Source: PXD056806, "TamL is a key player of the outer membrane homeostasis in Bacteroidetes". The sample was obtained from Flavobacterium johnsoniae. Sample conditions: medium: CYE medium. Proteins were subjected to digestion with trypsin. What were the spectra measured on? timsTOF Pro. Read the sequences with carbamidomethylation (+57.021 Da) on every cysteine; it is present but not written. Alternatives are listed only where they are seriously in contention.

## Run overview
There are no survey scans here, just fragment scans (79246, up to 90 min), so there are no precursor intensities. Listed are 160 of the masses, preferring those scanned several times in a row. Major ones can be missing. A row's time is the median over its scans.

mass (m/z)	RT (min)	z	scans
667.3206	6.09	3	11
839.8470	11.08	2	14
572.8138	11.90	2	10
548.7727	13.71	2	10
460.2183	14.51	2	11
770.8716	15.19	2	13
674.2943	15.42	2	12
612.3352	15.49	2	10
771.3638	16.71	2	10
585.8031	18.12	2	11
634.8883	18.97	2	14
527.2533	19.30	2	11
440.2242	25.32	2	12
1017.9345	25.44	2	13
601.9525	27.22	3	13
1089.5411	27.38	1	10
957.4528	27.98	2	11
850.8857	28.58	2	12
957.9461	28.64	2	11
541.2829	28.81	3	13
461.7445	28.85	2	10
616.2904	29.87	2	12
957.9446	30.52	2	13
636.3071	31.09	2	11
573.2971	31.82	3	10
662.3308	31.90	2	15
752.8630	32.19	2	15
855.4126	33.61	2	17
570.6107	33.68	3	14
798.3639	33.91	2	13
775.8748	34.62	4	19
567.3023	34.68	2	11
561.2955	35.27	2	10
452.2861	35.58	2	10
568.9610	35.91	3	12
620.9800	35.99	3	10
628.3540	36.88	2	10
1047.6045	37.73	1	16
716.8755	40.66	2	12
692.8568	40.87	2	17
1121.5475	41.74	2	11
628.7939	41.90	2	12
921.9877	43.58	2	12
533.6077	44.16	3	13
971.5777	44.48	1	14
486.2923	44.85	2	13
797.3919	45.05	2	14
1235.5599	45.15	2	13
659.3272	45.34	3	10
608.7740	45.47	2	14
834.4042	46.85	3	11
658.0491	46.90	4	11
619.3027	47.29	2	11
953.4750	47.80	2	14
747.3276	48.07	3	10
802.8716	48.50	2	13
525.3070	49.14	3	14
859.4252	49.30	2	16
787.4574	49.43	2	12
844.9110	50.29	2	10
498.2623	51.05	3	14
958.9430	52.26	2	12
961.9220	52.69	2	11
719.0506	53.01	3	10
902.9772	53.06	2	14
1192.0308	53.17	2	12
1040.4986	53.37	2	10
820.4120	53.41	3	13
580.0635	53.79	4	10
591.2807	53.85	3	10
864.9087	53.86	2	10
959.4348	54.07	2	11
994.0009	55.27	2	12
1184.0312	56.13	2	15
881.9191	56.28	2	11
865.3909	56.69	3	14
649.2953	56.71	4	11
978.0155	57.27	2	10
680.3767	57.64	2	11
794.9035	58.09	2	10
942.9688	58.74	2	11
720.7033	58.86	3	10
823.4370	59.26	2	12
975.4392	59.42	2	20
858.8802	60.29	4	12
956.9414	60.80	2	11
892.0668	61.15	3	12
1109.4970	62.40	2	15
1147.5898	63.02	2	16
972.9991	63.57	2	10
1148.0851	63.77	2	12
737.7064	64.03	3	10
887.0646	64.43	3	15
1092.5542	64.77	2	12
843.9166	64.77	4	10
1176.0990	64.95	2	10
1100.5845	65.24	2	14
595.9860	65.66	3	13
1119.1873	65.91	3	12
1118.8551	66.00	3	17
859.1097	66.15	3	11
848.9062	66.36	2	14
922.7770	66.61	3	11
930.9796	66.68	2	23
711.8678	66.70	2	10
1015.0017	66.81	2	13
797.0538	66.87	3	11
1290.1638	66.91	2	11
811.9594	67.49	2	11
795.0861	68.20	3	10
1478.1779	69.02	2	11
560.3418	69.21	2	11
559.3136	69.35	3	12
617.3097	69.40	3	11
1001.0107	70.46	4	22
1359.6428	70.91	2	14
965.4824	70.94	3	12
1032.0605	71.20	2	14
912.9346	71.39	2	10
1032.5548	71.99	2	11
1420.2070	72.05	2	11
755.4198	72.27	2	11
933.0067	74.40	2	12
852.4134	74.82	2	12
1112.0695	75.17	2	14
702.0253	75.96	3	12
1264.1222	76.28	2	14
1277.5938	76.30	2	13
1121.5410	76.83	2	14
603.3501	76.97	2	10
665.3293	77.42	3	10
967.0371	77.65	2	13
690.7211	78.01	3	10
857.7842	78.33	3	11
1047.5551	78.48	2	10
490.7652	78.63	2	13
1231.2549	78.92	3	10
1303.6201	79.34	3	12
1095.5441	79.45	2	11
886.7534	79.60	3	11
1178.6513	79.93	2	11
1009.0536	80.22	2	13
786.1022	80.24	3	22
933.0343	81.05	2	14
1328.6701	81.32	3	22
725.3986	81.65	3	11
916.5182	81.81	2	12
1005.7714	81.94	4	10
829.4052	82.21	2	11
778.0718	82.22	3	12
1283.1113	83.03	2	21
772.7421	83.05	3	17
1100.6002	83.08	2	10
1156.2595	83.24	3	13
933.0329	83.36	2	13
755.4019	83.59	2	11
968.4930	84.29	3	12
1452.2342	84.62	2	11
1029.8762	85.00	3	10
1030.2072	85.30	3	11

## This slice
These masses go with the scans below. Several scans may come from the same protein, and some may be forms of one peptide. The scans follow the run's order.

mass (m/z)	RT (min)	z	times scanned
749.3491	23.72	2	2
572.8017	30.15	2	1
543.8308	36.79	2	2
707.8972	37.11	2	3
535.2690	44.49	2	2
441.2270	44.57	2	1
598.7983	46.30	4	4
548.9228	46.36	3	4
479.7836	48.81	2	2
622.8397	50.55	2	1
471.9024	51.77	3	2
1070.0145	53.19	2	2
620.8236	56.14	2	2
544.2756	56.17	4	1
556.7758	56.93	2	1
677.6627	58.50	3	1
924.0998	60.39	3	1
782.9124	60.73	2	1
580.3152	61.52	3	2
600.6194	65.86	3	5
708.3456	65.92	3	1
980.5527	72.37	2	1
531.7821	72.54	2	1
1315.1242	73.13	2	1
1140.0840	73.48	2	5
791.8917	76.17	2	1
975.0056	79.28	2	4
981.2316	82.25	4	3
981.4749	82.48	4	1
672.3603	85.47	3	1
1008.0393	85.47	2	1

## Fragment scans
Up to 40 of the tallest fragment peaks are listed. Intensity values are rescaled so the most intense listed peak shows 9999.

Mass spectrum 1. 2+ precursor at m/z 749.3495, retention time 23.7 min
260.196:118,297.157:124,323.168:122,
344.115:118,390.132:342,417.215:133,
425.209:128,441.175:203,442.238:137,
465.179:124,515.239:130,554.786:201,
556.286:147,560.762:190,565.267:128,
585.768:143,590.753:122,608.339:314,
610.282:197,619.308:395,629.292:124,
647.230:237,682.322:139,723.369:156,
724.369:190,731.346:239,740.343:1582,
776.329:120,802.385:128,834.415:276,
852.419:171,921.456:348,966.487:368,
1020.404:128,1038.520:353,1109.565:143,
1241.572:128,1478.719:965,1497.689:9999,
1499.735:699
Candidate sequences:
  EMEAADKDFAATAK: 0.85
Source protein: Periplasmic chaperone PpiD (SAMN05444388_101527, A0A1M6QR55)
Marked peaks:
b3+	390.132
y11++	554.786
y6+	608.339
y12++	619.308
b6+	647.230
y7+	723.369
p-H2O++	740.343
y9+	966.487
b9-NH3+	1020.404
p+	1497.689

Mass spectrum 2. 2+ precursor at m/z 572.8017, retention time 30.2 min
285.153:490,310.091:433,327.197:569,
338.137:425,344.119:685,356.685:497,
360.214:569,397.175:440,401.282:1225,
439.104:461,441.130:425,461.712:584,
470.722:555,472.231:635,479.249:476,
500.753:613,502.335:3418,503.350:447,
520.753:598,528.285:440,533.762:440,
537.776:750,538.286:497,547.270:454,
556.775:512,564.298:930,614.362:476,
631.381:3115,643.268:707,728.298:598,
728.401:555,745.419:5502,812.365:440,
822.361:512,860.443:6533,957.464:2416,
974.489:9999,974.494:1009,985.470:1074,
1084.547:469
Candidate sequences:
  AVNDNETLLR: 0.99
Source protein: Glutamine synthetase, catalytic region (Fjoh_2345, A5FHE2)
Marked peaks:
b3+	285.153
internal-NDN	344.119
y3+	401.282
y4+	502.335
y9-H2O++	528.285
p-NH3++	564.298
y5-NH3+	614.362
y5+	631.381
b6+	643.268
y6-NH3+	728.401
y6+	745.419
y7+	860.443
y8-NH3+	957.464
y8+	974.489

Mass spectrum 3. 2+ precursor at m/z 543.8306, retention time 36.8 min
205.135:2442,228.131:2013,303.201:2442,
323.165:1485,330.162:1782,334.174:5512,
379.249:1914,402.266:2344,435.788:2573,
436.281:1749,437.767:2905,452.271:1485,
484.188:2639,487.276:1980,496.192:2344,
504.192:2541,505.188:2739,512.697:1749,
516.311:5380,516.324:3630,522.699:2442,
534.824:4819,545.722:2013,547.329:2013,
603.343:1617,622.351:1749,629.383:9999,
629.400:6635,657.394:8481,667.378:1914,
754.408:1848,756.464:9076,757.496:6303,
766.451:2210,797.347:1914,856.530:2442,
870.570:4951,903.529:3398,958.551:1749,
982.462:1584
Candidate sequences:
  TDLKLNVVGK: 0.99
Source protein: Glutamine synthetase, catalytic region (Fjoh_2345, A5FHE2)
Marked peaks:
y3+	303.201
b3+	330.162
y7++	379.249
y4+	402.266
y8++	435.788
y5+	516.311
p-H2O++	534.824
y6+	629.400
b6-H2O+	667.378
y7+	757.496
b7-H2O+	766.451
y8+	870.570

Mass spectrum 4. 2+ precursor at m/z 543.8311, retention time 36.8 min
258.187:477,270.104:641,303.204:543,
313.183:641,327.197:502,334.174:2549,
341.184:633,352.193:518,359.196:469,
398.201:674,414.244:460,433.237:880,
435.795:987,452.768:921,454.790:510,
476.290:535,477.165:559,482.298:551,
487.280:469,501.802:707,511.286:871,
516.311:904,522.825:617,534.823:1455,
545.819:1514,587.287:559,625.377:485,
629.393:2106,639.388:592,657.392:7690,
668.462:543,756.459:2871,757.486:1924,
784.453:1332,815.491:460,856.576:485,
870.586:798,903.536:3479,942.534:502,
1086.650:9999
Same precursor as scan 3 and at about the same time. The peaks in common include that scan's y3+, y5+, y6+, y7+, y8+ and y8++.
Candidate sequences:
  TDLKLNVVGK: 0.99
Source protein: Glutamine synthetase, catalytic region (Fjoh_2345, A5FHE2)
Marked peaks:
y3+	303.204
y8++	435.795
y5+	516.311
p-H2O++	534.823
y6+	629.393
a7+	756.459
y7+	757.486
b7+	784.453
y8+	870.586
p+	1086.650

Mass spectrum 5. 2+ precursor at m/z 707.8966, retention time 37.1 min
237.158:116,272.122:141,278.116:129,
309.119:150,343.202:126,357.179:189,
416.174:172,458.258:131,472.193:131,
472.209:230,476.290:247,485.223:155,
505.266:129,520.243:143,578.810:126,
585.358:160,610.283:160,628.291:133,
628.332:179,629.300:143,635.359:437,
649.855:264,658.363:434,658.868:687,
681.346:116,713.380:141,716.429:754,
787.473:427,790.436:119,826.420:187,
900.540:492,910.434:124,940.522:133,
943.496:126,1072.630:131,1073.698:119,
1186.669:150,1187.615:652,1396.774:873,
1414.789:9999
Candidate sequences:
  VKDGDLALQTNLK: 0.99
Source protein: TonB-dependent receptor (Fjoh_1696, A5FJ96)
Marked peaks:
b3+	343.202
y4-NH3+	458.258
b6+	628.332
y12-NH3++	649.855
y12++	658.363
y12++ M+1	658.868
b7-H2O+	681.346
y6+	716.429
y7+	787.473
y8+	900.540
b9+	940.522
y11+	1187.615
p+	1414.789

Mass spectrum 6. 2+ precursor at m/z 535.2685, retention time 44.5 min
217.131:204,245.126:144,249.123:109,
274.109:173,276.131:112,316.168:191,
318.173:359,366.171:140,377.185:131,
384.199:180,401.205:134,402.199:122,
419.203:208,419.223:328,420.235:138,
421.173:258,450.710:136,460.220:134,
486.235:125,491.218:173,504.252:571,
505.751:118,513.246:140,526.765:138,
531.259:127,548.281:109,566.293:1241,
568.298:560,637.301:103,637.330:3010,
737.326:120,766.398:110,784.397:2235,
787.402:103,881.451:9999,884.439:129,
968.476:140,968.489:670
Candidate sequences:
  TSPFAFTGNK: 0.99
Source protein: Glutamine synthetase, catalytic region (Fjoh_2345, A5FHE2)
Marked peaks:
internal-PF-CO	217.131
internal-PF	245.126
internal-FT	249.123
y3+	318.173
y4-NH3+	402.199
y4+	419.223
b5-H2O+	486.235
b5+	504.252
p-NH3++	526.765
y5-H2O+	548.281
y5+	566.293
y6+	637.330
y7-H2O+	766.398
y7+	784.397
y8+	881.451
y9+	968.489

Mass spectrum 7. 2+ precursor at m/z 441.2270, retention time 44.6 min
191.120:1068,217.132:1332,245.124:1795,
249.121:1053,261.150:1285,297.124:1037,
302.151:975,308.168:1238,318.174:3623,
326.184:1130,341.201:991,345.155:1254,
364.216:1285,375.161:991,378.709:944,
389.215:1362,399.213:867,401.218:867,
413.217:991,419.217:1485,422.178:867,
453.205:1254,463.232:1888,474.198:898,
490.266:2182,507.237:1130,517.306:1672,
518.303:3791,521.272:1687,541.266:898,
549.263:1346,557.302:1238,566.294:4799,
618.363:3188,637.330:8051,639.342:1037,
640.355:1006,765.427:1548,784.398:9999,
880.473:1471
Compared with scan 6, the neutral mass is about 188.08 Da lighter. The peaks in common include that scan's y3+, y4+, y5+, y6+ and y7+.
Candidate sequences:
  PFAFTGNK: 0.99
Source protein: Glutamine synthetase, catalytic region (Fjoh_2345, A5FHE2)
Marked peaks:
a2+	217.132
b2+	245.124
internal-FT	249.121
y2+	261.150
y3+	318.174
y4-H2O+	401.218
y4+	419.217
b4+	463.232
y5-NH3+	549.263
y5+	566.294
y6+	637.330
y7+	784.398

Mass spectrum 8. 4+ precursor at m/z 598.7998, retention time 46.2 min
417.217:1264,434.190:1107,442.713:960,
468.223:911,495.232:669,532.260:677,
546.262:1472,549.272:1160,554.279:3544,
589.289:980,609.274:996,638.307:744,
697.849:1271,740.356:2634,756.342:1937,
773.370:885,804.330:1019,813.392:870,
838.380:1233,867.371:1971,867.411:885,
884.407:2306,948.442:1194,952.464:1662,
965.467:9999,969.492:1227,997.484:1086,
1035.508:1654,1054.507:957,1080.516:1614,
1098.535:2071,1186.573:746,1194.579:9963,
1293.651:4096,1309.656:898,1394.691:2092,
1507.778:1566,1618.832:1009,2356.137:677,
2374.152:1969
Candidate sequences: unassigned
Seems to contain ions of: NDKHNFQLTVTGAPQWHNQR (4+), giving b4+ 495.232, y4+ 554.279, b5+ 609.274, y5+ 740.356, b6+ 756.342, y7+ 965.467, b8+ 997.484, b9+ 1098.535, y10+ 1194.579, y11+ 1293.651, y12+ 1394.691, y13+ 1507.778

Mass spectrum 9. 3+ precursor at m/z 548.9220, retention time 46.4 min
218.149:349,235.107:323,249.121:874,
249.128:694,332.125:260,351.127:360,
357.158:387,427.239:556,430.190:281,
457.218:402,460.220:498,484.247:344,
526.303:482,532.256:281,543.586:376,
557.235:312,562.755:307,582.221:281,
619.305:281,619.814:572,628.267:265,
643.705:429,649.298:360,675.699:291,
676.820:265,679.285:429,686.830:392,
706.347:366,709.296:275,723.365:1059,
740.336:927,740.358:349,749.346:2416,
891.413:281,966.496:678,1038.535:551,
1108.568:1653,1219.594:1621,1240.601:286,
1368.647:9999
Compared with scan 1, this peptide measures about 147.06 Da heavier. The peaks in common include scan 1's y7+, y9+ and y12++.
Candidate sequences:
  FEMEAADKDFAATAK: 0.99
Source protein: Periplasmic chaperone PpiD (SAMN05444388_101527, A0A1M6QR55)
Marked peaks:
y2+	218.149
a2+	249.121
internal-MEA	332.125
internal-ADKD	430.190
y12++	619.305
b11++	628.267
y7+	723.365
y14-H2O++	740.336
y14++	749.346
y9+	966.496
y11+	1108.568
y12-H2O+	1219.594
y13+	1368.647

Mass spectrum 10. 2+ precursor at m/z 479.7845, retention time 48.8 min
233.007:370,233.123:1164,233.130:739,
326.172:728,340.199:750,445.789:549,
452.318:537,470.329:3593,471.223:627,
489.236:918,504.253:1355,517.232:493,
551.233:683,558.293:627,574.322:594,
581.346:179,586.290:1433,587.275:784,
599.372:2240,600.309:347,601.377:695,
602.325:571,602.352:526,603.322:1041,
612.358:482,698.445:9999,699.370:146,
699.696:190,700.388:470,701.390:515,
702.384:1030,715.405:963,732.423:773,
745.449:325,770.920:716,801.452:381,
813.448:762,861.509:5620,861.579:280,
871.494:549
Candidate sequences:
  PYVEPILK: 0.99
Source protein: Periplasmic chaperone PpiD (SAMN05444388_101527, A0A1M6QR55)
Marked peaks:
a2+	233.130
internal-VEP	326.172
y4+	470.329
b4-H2O+	471.223
b4+	489.236
a5+	558.293
b5+	586.290
y5+	599.372
y6+	698.445
b6+	699.370
y7+	861.509

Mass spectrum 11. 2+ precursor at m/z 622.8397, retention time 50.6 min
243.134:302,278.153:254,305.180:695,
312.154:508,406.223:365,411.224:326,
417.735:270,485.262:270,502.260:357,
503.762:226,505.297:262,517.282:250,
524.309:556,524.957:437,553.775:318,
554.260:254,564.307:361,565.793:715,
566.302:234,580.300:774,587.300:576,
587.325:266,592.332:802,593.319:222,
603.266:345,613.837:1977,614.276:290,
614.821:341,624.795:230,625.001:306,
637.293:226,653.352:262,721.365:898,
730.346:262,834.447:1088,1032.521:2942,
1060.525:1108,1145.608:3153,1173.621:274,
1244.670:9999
Candidate sequences:
  VLS(-18.01)ELESVTTGK: 0.55
  VLSE(-18.01)LESVTTGK: 0.35
Source protein: Glutamine synthetase, catalytic region (Fjoh_2345, A5FHE2)
Marked peaks for the first candidate:
internal-EL	243.134
y3+	305.180
internal-LS(-18.01)E	312.154
y4+	406.223
b4+	411.224
y8++	417.735
y5+	505.297
b5+	524.309
y11-H2O++	564.307
y6+	592.332
p-H2O++	613.837
b6+	653.352
y7+	721.365
y8+	834.447
y10+	1032.521
y11+	1145.608
p+	1244.670

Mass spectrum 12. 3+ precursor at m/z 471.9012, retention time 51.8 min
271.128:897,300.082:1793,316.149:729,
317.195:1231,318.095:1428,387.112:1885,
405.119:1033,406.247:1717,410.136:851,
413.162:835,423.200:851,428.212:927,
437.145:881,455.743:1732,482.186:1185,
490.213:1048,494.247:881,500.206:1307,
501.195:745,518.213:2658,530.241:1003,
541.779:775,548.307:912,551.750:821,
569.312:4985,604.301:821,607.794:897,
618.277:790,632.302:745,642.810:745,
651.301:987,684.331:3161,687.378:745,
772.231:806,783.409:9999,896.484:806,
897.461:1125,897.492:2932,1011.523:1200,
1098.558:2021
Candidate sequences:
  ISDSDIVDYMKK: 0.99
Source protein: Periplasmic chaperone PpiD (SAMN05444388_101527, A0A1M6QR55)
Marked peaks:
internal-DSD-H2O	300.082
b3+	316.149
internal-DSD	318.095
y3+	406.247
internal-DYM	410.136
a5+	490.213
b5-H2O+	500.206
b5+	518.213
y4+	569.312
y5+	684.331
y6+	783.409
y7+	896.484
y8+	1011.523
y9+	1098.558

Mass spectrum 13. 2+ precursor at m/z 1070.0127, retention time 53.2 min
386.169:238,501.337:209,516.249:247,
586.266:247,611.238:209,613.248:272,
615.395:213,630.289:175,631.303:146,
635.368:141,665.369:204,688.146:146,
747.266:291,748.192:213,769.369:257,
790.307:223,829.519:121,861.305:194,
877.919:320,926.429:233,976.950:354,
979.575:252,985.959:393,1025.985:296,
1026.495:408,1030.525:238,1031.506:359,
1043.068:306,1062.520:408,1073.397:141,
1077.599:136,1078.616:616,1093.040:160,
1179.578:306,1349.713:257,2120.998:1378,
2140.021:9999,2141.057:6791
Candidate sequences:
  AVGSNSNCSNAM(+15.99)TTLNAIVAK: 0.90
Source protein: Glutamine synthetase, catalytic region (Fjoh_2345, A5FHE2)
Marked peaks:
y5+	501.337
b6+	516.249
b7-NH3+	613.248
y6+	615.395
b7+	630.289
b8+	790.307
y8+	829.519
y20-NH3++	1025.985
y20-NH3++ M+1	1026.495
y10+	1077.599
y13+	1349.713

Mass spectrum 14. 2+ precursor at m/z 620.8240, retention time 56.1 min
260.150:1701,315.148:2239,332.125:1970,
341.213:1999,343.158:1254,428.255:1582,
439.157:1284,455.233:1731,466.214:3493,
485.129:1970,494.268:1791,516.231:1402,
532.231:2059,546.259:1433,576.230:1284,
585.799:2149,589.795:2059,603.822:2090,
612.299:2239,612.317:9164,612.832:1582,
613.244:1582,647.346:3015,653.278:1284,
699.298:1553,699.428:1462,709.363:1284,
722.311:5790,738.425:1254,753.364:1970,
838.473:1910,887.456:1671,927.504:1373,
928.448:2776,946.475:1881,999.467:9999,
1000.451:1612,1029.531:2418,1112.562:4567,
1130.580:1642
Candidate sequences:
  KLADYIAMGMK: 0.90
Source protein: Glutamine synthetase, catalytic region (Fjoh_2345, A5FHE2)
Marked peaks:
b4+	428.255
y4+	466.214
p-NH3++	612.317
b9-NH3+	946.475
y9+	999.467
y10+	1112.562

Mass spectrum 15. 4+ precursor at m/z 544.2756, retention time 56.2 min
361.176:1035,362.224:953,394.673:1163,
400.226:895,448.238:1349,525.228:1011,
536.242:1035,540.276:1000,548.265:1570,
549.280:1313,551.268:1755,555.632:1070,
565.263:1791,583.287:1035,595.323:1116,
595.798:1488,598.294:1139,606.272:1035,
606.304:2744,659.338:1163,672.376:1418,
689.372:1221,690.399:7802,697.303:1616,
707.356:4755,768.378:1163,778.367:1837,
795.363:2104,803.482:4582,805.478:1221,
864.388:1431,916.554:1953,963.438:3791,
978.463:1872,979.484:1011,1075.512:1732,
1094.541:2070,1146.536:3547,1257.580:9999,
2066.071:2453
Candidate sequences:
  GVTHYTHWFQPLTGTTAEK: 0.90
Source protein: Glutamine synthetase, catalytic region (Fjoh_2345, A5FHE2)
Marked peaks:
y4+	448.238
y5+	549.280
b9++	565.263
y6+	606.304
y7+	707.356
b7-H2O+	778.367
b10+	1257.580

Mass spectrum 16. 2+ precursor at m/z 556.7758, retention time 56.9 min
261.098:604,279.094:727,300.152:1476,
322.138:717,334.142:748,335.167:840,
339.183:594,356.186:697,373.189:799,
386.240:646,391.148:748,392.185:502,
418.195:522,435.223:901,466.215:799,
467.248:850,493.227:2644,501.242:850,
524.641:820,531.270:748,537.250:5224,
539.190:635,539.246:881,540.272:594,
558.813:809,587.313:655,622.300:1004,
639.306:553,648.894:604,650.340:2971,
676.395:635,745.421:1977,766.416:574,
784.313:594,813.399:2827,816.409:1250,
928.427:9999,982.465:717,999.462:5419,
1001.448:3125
Against scan 14, this peptide measures about 128.10 Da lighter. The peaks in common include that scan's y4+ and y9+. Shifted by that mass: scan 14's b4+ to 300.152 (b3+ here).
Candidate sequences:
  LADYIAMGMK: 0.99
Source protein: Glutamine synthetase, catalytic region (Fjoh_2345, A5FHE2)
Marked peaks:
b3+	300.152
internal-IAMG	373.189
internal-AMGM	391.148
y4+	466.215
y5+	537.250
y6+	650.340
y7+	813.399
y8+	928.427
y9+	999.462

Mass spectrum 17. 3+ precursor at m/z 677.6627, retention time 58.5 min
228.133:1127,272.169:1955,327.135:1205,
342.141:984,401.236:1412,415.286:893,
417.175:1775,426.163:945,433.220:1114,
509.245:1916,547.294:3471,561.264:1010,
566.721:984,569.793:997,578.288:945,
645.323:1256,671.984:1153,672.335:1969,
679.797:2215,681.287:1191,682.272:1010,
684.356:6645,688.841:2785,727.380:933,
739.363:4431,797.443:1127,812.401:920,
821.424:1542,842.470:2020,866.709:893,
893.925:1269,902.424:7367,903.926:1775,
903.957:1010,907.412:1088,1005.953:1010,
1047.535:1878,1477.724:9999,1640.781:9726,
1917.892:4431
Candidate sequences:
  INYYTSGANSYLHFQPR: 0.99
Source protein: TonB-dependent receptor (Fjoh_1696, A5FJ96)
Marked peaks:
b2+	228.133
y2+	272.169
internal-YY	327.135
y4+	547.294
y11++	645.323
p-NH3+++	671.984
y5+	684.356
y12++	688.841
y13++	739.363
y6+	797.443
y15-NH3++	893.925
y15++	902.424
y8+	1047.535
y13+	1477.724
y14+	1640.781
y16+	1917.892

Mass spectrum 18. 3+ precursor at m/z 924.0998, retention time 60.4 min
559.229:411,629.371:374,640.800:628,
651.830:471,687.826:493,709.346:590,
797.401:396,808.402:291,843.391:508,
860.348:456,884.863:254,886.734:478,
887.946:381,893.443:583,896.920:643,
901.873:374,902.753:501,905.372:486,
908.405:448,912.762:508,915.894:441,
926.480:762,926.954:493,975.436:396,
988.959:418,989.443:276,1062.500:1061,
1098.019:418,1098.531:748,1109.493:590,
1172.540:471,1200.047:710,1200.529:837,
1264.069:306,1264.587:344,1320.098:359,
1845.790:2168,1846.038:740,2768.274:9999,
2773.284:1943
Candidate sequences: no reliable match

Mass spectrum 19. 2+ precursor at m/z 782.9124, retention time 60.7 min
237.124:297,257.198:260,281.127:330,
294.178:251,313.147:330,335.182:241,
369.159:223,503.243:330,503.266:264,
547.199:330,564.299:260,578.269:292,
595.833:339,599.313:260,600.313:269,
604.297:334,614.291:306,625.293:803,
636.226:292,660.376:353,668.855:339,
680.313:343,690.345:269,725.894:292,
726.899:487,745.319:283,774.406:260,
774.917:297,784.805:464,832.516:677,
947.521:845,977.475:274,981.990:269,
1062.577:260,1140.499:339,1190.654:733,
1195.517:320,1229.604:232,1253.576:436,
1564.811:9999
Candidate sequences:
  DMKKDDAIFNVLR: 0.90
Source protein: Glutamine synthetase, catalytic region (Fjoh_2345, A5FHE2)
Marked peaks:
b4+	503.266
y10++	595.833
p-NH3++	774.406
y7+	832.516
y8+	947.521
y9+	1062.577
y10+	1190.654
p+	1564.811

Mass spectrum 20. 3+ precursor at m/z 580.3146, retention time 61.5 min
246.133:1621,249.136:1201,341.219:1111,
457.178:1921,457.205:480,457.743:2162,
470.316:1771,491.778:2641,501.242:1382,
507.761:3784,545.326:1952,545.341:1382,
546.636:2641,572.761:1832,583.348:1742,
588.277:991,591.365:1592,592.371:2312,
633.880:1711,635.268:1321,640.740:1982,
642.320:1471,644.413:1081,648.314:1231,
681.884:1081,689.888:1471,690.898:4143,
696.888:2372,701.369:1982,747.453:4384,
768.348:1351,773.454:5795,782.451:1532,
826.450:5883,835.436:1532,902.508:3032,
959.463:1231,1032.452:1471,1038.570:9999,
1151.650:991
Candidate sequences:
  SCINLIHQEVGTVIR: 0.99
Source protein: 2-amino-4-hydroxy-6-hydroxymethyldihydropteridine pyrophosphokinase (SAMN05444388_101193, A0A1M5FZY9)
Marked peaks:
internal-INL	341.219
b4-H2O+	457.178
y4-H2O+	470.316
y5+	545.341
b5+	588.277
y6+	644.413
y12++	689.888
b6+	701.369
y7+	773.454
y14++	826.450
y9+	1038.570
y10+	1151.650

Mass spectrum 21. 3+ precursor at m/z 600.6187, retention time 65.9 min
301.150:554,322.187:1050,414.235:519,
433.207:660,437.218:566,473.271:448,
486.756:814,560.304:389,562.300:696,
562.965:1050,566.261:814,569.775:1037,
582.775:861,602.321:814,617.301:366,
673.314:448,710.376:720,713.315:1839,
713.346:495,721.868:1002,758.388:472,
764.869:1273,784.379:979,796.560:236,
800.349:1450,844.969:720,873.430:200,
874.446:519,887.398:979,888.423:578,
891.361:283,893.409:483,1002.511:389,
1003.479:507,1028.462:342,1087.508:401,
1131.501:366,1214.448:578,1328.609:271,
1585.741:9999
Candidate sequences:
  DVGSIDGKDISFEDFR: 0.99
Source protein: Periplasmic chaperone PpiD (SAMN05444388_101527, A0A1M6QR55)
Marked peaks:
internal-DGK	301.150
y2+	322.187
internal-IDGK	414.235
y3+	437.218
y4+	566.261
y9-H2O++	569.775
b13-H2O++	673.314
y5+	713.315
y13++	764.869
y14-H2O++	784.379
y6+	800.349
b9+	887.398
y8+	1028.462
b11+	1087.508
y11+	1328.609
y14+	1585.741

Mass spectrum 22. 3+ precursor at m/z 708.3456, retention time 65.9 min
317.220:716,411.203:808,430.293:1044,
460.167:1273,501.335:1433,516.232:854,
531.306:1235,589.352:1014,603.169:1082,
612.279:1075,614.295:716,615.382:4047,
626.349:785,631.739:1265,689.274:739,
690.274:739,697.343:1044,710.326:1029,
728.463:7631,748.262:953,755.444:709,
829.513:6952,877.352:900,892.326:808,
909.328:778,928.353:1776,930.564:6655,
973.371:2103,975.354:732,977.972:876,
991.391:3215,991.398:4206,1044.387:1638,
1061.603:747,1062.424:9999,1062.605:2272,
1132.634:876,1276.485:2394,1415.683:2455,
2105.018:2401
Compared with scan 13, the neutral mass is about 16.00 Da lighter. The peaks in common include that scan's y5+, y6+ and y8+. Shifted by that mass: scan 13's y10+ to 1061.603.
Candidate sequences:
  AVGSNSNCSNAMTTLNAIVAK: 0.99
Source protein: Glutamine synthetase, catalytic region (Fjoh_2345, A5FHE2)
Marked peaks:
y3+	317.220
b5-H2O+	411.203
y5+	501.335
b6+	516.232
y10++	531.306
b7-H2O+	612.279
y6+	615.382
y7+	728.463
y8+	829.513
b9+	877.352
y9+	930.564
b10-H2O+	973.371
b10+	991.391
y10+	1061.603
b11+	1062.424
y11+	1132.634
b13-H2O+	1276.485

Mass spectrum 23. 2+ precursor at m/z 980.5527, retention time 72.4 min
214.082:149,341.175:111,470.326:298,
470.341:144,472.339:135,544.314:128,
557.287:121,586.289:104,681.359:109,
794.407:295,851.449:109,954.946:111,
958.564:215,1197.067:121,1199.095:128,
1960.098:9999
Candidate sequences:
  SGLVSVTMARPYVEPILK: 0.60
Source protein: Periplasmic chaperone PpiD (SAMN05444388_101527, A0A1M6QR55), if the peptide is right
Marked peaks:
y4+	470.326
b13++	681.359
b15++	794.407
y8+	958.564
p+	1960.098

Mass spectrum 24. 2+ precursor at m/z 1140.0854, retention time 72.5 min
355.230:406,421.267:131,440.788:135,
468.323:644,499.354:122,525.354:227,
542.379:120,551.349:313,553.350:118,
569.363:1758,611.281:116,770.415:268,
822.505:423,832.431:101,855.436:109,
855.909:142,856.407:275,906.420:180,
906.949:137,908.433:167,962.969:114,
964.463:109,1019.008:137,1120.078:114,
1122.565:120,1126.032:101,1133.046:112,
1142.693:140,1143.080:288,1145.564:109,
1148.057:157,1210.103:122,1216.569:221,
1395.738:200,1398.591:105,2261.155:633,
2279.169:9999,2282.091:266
Candidate sequences:
  LLQLTPGVQNSGDAN(+0.98)GYLYVR: 0.70
  LLQLTPGVQ(+0.98)NSGDANGYLYVR: 0.10
  LLQLTPGVQN(+0.98)SGDANGYLYVR: 0.10
Source protein: TonB-dependent receptor (Fjoh_1696, A5FJ96)
Marked peaks for the first candidate:
b3+	355.230
b4+	468.323
b5-H2O+	551.349
b5+	569.363
y6+	770.415
b8+	822.505
y16++	855.909
y16++ M+1	856.407
y17++	906.420
y18++	962.969
p+	2279.169

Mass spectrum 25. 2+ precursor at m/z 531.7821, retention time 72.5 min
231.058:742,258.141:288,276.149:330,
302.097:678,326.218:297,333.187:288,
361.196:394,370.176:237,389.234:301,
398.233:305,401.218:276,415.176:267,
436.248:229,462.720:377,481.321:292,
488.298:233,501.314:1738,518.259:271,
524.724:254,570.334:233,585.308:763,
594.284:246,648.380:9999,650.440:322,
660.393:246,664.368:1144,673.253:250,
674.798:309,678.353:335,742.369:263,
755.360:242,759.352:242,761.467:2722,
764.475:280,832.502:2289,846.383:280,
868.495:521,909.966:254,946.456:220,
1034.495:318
Candidate sequences:
  DDAIFNVLR: 0.99
Source protein: Glutamine synthetase, catalytic region (Fjoh_2345, A5FHE2)
Marked peaks:
b2+	231.058
b3+	302.097
b4+	415.176
y4+	501.314
y5+	648.380
y6+	761.467
y7+	832.502

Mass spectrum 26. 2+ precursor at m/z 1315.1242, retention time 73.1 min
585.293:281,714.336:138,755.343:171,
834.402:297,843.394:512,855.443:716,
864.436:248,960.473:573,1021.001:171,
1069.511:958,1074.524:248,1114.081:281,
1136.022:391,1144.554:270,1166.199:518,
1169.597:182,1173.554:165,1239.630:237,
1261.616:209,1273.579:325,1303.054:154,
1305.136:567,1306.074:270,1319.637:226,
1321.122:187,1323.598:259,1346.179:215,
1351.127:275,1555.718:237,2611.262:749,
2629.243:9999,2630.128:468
Candidate sequences:
  NATNIAEFVNANSDVPYDSTYVPK: 0.60
Source protein: Periplasmic chaperone PpiD (SAMN05444388_101527, A0A1M6QR55), if the peptide is right
Marked peaks:
b6+	585.293
b7+	714.336
b8-H2O+	843.394
b9+	960.473
y9+	1069.511
b10+	1074.524
y14+	1555.718

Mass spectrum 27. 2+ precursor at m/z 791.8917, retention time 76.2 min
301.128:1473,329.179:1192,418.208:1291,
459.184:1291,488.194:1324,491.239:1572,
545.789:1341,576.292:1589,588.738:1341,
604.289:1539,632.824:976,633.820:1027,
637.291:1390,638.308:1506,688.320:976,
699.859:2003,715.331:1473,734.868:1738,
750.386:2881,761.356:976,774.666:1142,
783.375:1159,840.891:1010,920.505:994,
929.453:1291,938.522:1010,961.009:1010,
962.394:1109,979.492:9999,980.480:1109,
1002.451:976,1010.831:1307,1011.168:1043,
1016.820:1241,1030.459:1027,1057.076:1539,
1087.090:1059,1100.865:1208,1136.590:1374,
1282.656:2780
Candidate sequences:
  WNFGVTQIFGSGNR: 0.60
Source protein: TonB-dependent receptor (Fjoh_1696, A5FJ96), if the peptide is right
Marked peaks:
b2+	301.128
internal-VTQ	329.179
internal-NFGV	418.208
b4-NH3+	488.194
a5+	576.292
b5+	604.289
y12-H2O++	632.824
y7+	750.386
p-NH3++	783.375
b8-NH3+	929.453
y9+	979.492
y12+	1282.656

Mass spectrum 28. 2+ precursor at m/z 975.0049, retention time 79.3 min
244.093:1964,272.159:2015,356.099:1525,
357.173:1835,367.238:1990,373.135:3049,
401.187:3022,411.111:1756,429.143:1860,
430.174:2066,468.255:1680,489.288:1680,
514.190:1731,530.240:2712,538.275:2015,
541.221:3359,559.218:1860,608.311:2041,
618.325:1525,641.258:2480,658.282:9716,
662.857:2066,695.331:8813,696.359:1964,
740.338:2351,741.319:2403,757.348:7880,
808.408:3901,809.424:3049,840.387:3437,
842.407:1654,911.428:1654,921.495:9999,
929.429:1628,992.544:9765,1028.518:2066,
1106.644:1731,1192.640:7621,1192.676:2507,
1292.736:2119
Candidate sequences:
  VWDQEVSIALLSAQFDK: 0.99
Source protein: Periplasmic chaperone PpiD (SAMN05444388_101527, A0A1M6QR55)
Marked peaks:
internal-DQ	244.093
internal-SIA	272.159
internal-QEV	357.173
internal-DQE	373.135
b3+	401.187
internal-WDQ	430.174
y5+	608.311
b5-NH3+	641.258
b5+	658.282
y6+	695.331
b6-NH3+	740.338
b6+	757.348
y7+	808.408
y8+	921.495
y9+	992.544
b9+	1028.518
y11+	1192.640

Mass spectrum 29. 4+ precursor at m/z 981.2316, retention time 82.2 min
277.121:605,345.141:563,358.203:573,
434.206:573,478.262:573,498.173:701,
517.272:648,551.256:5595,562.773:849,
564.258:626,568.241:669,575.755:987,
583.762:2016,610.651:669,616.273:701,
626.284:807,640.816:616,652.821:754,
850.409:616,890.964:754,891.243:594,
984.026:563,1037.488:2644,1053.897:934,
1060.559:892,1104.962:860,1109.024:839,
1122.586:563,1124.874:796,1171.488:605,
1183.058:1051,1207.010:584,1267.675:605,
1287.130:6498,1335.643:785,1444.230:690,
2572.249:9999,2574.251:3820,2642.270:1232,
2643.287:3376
Candidate sequences:
  HNEVAPNQFELAPIFEETNLAVDHNSLLMDVMQR: 0.60
Source protein: Glutamine synthetase, catalytic region (Fjoh_2345, A5FHE2), if the peptide is right
Marked peaks:
internal-ETN	345.141
b5+	551.256
b10++	583.762
internal-PNQFE	616.273
b9+	1037.488
b21++	1183.058
y22+	2572.249
y23+	2643.287

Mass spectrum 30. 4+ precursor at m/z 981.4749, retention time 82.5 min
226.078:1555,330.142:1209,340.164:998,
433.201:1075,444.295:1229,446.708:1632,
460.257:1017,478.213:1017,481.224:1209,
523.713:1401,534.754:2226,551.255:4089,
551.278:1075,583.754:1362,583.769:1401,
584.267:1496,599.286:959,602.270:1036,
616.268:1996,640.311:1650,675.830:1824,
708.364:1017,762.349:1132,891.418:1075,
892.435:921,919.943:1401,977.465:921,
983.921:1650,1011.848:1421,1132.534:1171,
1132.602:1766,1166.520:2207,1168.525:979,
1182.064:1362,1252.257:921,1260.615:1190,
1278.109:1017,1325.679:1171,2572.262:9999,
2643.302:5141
Candidate sequences:
  HNEVAPNQFELAPIFEETN(+0.98)LAVDHNSLLMDVMQR: 0.30
  HNEVAPNQFELAPIFEETNLAVDHN(+0.98)SLLMDVMQR: 0.20
Source protein: Glutamine synthetase, catalytic region (Fjoh_2345, A5FHE2), if the peptide is right
Marked peaks for the first candidate:
internal-PNQ	340.164
b5+	551.255
b10++	583.769
b10++ M+1	584.267
b11++	640.311
b12++	675.830
b7+	762.349
y7+	892.435
y16-H2O++	919.943
y26+++	1011.848
b10+	1166.520
y20++	1182.064
y22-H2O++	1278.109
y11-H2O+	1325.679

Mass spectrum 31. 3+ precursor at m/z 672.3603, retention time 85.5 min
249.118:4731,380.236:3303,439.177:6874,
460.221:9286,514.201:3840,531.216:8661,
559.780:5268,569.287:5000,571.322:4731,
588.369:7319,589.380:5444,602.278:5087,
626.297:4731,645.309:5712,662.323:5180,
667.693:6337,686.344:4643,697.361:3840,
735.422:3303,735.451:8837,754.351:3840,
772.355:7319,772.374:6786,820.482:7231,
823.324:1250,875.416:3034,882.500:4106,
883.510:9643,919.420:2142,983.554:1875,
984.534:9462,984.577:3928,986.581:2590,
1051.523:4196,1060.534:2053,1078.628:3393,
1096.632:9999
Candidate sequences:
  TPMSNLQFLTFFINTIK: 0.90
Source protein: Glutamine synthetase, catalytic region (Fjoh_2345, A5FHE2)
Marked peaks:
b5-NH3+	514.201
b5+	531.216
y5+	588.369
b6-H2O+	626.297
y6+	735.451
b7-H2O+	754.351
b7+	772.374
y7+	882.500
b8+	919.420
y8+	983.554
y9-H2O+	1078.628
y9+	1096.632

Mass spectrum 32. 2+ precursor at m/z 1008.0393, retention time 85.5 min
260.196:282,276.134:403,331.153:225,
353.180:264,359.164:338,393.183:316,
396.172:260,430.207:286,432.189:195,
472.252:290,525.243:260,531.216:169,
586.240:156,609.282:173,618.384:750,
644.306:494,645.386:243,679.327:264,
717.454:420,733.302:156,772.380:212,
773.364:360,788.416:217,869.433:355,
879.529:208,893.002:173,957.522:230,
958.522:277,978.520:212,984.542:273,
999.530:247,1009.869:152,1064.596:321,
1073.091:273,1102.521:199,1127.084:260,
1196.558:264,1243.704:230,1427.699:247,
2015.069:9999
Candidate sequences:
  TPMSNLQFLTFFINTIK: 0.90
Source protein: Glutamine synthetase, catalytic region (Fjoh_2345, A5FHE2)
Marked peaks:
y2+	260.196
b5+	531.216
b6+	644.306
y16++	957.522
p-NH3++	999.530
y10+	1243.704
b12+	1427.699
p+	2015.069

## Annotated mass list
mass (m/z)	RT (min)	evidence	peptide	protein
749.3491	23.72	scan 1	EMEAADKDFAATAK	Periplasmic chaperone PpiD (A0A1M6QR55)
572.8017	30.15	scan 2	AVNDNETLLR	Glutamine synthetase, catalytic region (A5FHE2)
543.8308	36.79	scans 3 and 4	TDLKLNVVGK	Glutamine synthetase, catalytic region (A5FHE2)
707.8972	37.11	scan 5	VKDGDLALQTNLK	TonB-dependent receptor (A5FJ96)
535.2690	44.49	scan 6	TSPFAFTGNK	Glutamine synthetase, catalytic region (A5FHE2)
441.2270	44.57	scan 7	PFAFTGNK	Glutamine synthetase, catalytic region (A5FHE2)
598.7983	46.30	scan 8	unknown	-
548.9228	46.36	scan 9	FEMEAADKDFAATAK	Periplasmic chaperone PpiD (A0A1M6QR55)
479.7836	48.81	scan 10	PYVEPILK	Periplasmic chaperone PpiD (A0A1M6QR55)
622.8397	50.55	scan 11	VLS(-18.01)ELESVTTGK (site uncertain)	Glutamine synthetase, catalytic region (A5FHE2)
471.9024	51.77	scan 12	ISDSDIVDYMKK	Periplasmic chaperone PpiD (A0A1M6QR55)
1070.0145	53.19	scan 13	AVGSNSNCSNAM(+15.99)TTLNAIVAK	Glutamine synthetase, catalytic region (A5FHE2)
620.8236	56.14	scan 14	KLADYIAMGMK	Glutamine synthetase, catalytic region (A5FHE2)
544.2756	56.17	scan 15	GVTHYTHWFQPLTGTTAEK	Glutamine synthetase, catalytic region (A5FHE2)
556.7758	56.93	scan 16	LADYIAMGMK	Glutamine synthetase, catalytic region (A5FHE2)
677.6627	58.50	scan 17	INYYTSGANSYLHFQPR	TonB-dependent receptor (A5FJ96)
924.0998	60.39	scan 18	unknown	-
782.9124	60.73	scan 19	DMKKDDAIFNVLR	Glutamine synthetase, catalytic region (A5FHE2)
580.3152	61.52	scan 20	SCINLIHQEVGTVIR	2-amino-4-hydroxy-6-hydroxymethyldihydropteridine pyrophosphokinase (A0A1M5FZY9)
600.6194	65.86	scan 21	DVGSIDGKDISFEDFR	Periplasmic chaperone PpiD (A0A1M6QR55)
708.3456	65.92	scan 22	AVGSNSNCSNAMTTLNAIVAK	Glutamine synthetase, catalytic region (A5FHE2)
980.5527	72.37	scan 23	SGLVSVTMARPYVEPILK (uncertain)	Periplasmic chaperone PpiD (A0A1M6QR55), if the peptide is right
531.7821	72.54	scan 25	DDAIFNVLR	Glutamine synthetase, catalytic region (A5FHE2)
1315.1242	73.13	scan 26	NATNIAEFVNANSDVPYDSTYVPK (uncertain)	Periplasmic chaperone PpiD (A0A1M6QR55), if the peptide is right
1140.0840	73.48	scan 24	LLQLTPGVQNSGDAN(+0.98)GYLYVR (site uncertain)	TonB-dependent receptor (A5FJ96)
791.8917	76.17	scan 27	WNFGVTQIFGSGNR (uncertain)	TonB-dependent receptor (A5FJ96), if the peptide is right
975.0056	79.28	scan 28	VWDQEVSIALLSAQFDK	Periplasmic chaperone PpiD (A0A1M6QR55)
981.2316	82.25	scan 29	HNEVAPNQFELAPIFEETNLAVDHNSLLMDVMQR (uncertain)	Glutamine synthetase, catalytic region (A5FHE2), if the peptide is right
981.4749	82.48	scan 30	HNEVAPNQFELAPIFEETN(+0.98)LAVDHNSLLMDVMQR (only a guess)	Glutamine synthetase, catalytic region (A5FHE2), if the peptide is right
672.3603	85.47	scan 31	TPMSNLQFLTFFINTIK	Glutamine synthetase, catalytic region (A5FHE2)
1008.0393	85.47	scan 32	TPMSNLQFLTFFINTIK	Glutamine synthetase, catalytic region (A5FHE2)

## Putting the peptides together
- Scans 1, 9, 10, 12, 21 and 28: 6 peptides of Periplasmic chaperone PpiD (SAMN05444388_101527, A0A1M6QR55). These scans cover residues 42-57, 79-95, 208-219, 478-492 and 565-572 of its 699 residues. Scans 23 and 26 may belong here too.
- Scans 2, 3, 4, 6, 7, 11, 13, 14, 15, 16, 19, 22, 25, 31 and 32: 12 peptides of Glutamine synthetase, catalytic region (Fjoh_2345, A5FHE2). These scans cover residues 65-75, 82-100, 361-387, 420-431, 438-447, 461-470, 475-495 and 512-524 of its 729 residues. Scans 29 and 30 may belong here too.
- Scans 5, 17 and 24: 3 peptides of TonB-dependent receptor (Fjoh_1696, A5FJ96). These scans cover residues 147-167, 322-334 and 459-475 of its 756 residues. Scan 27 may belong here too.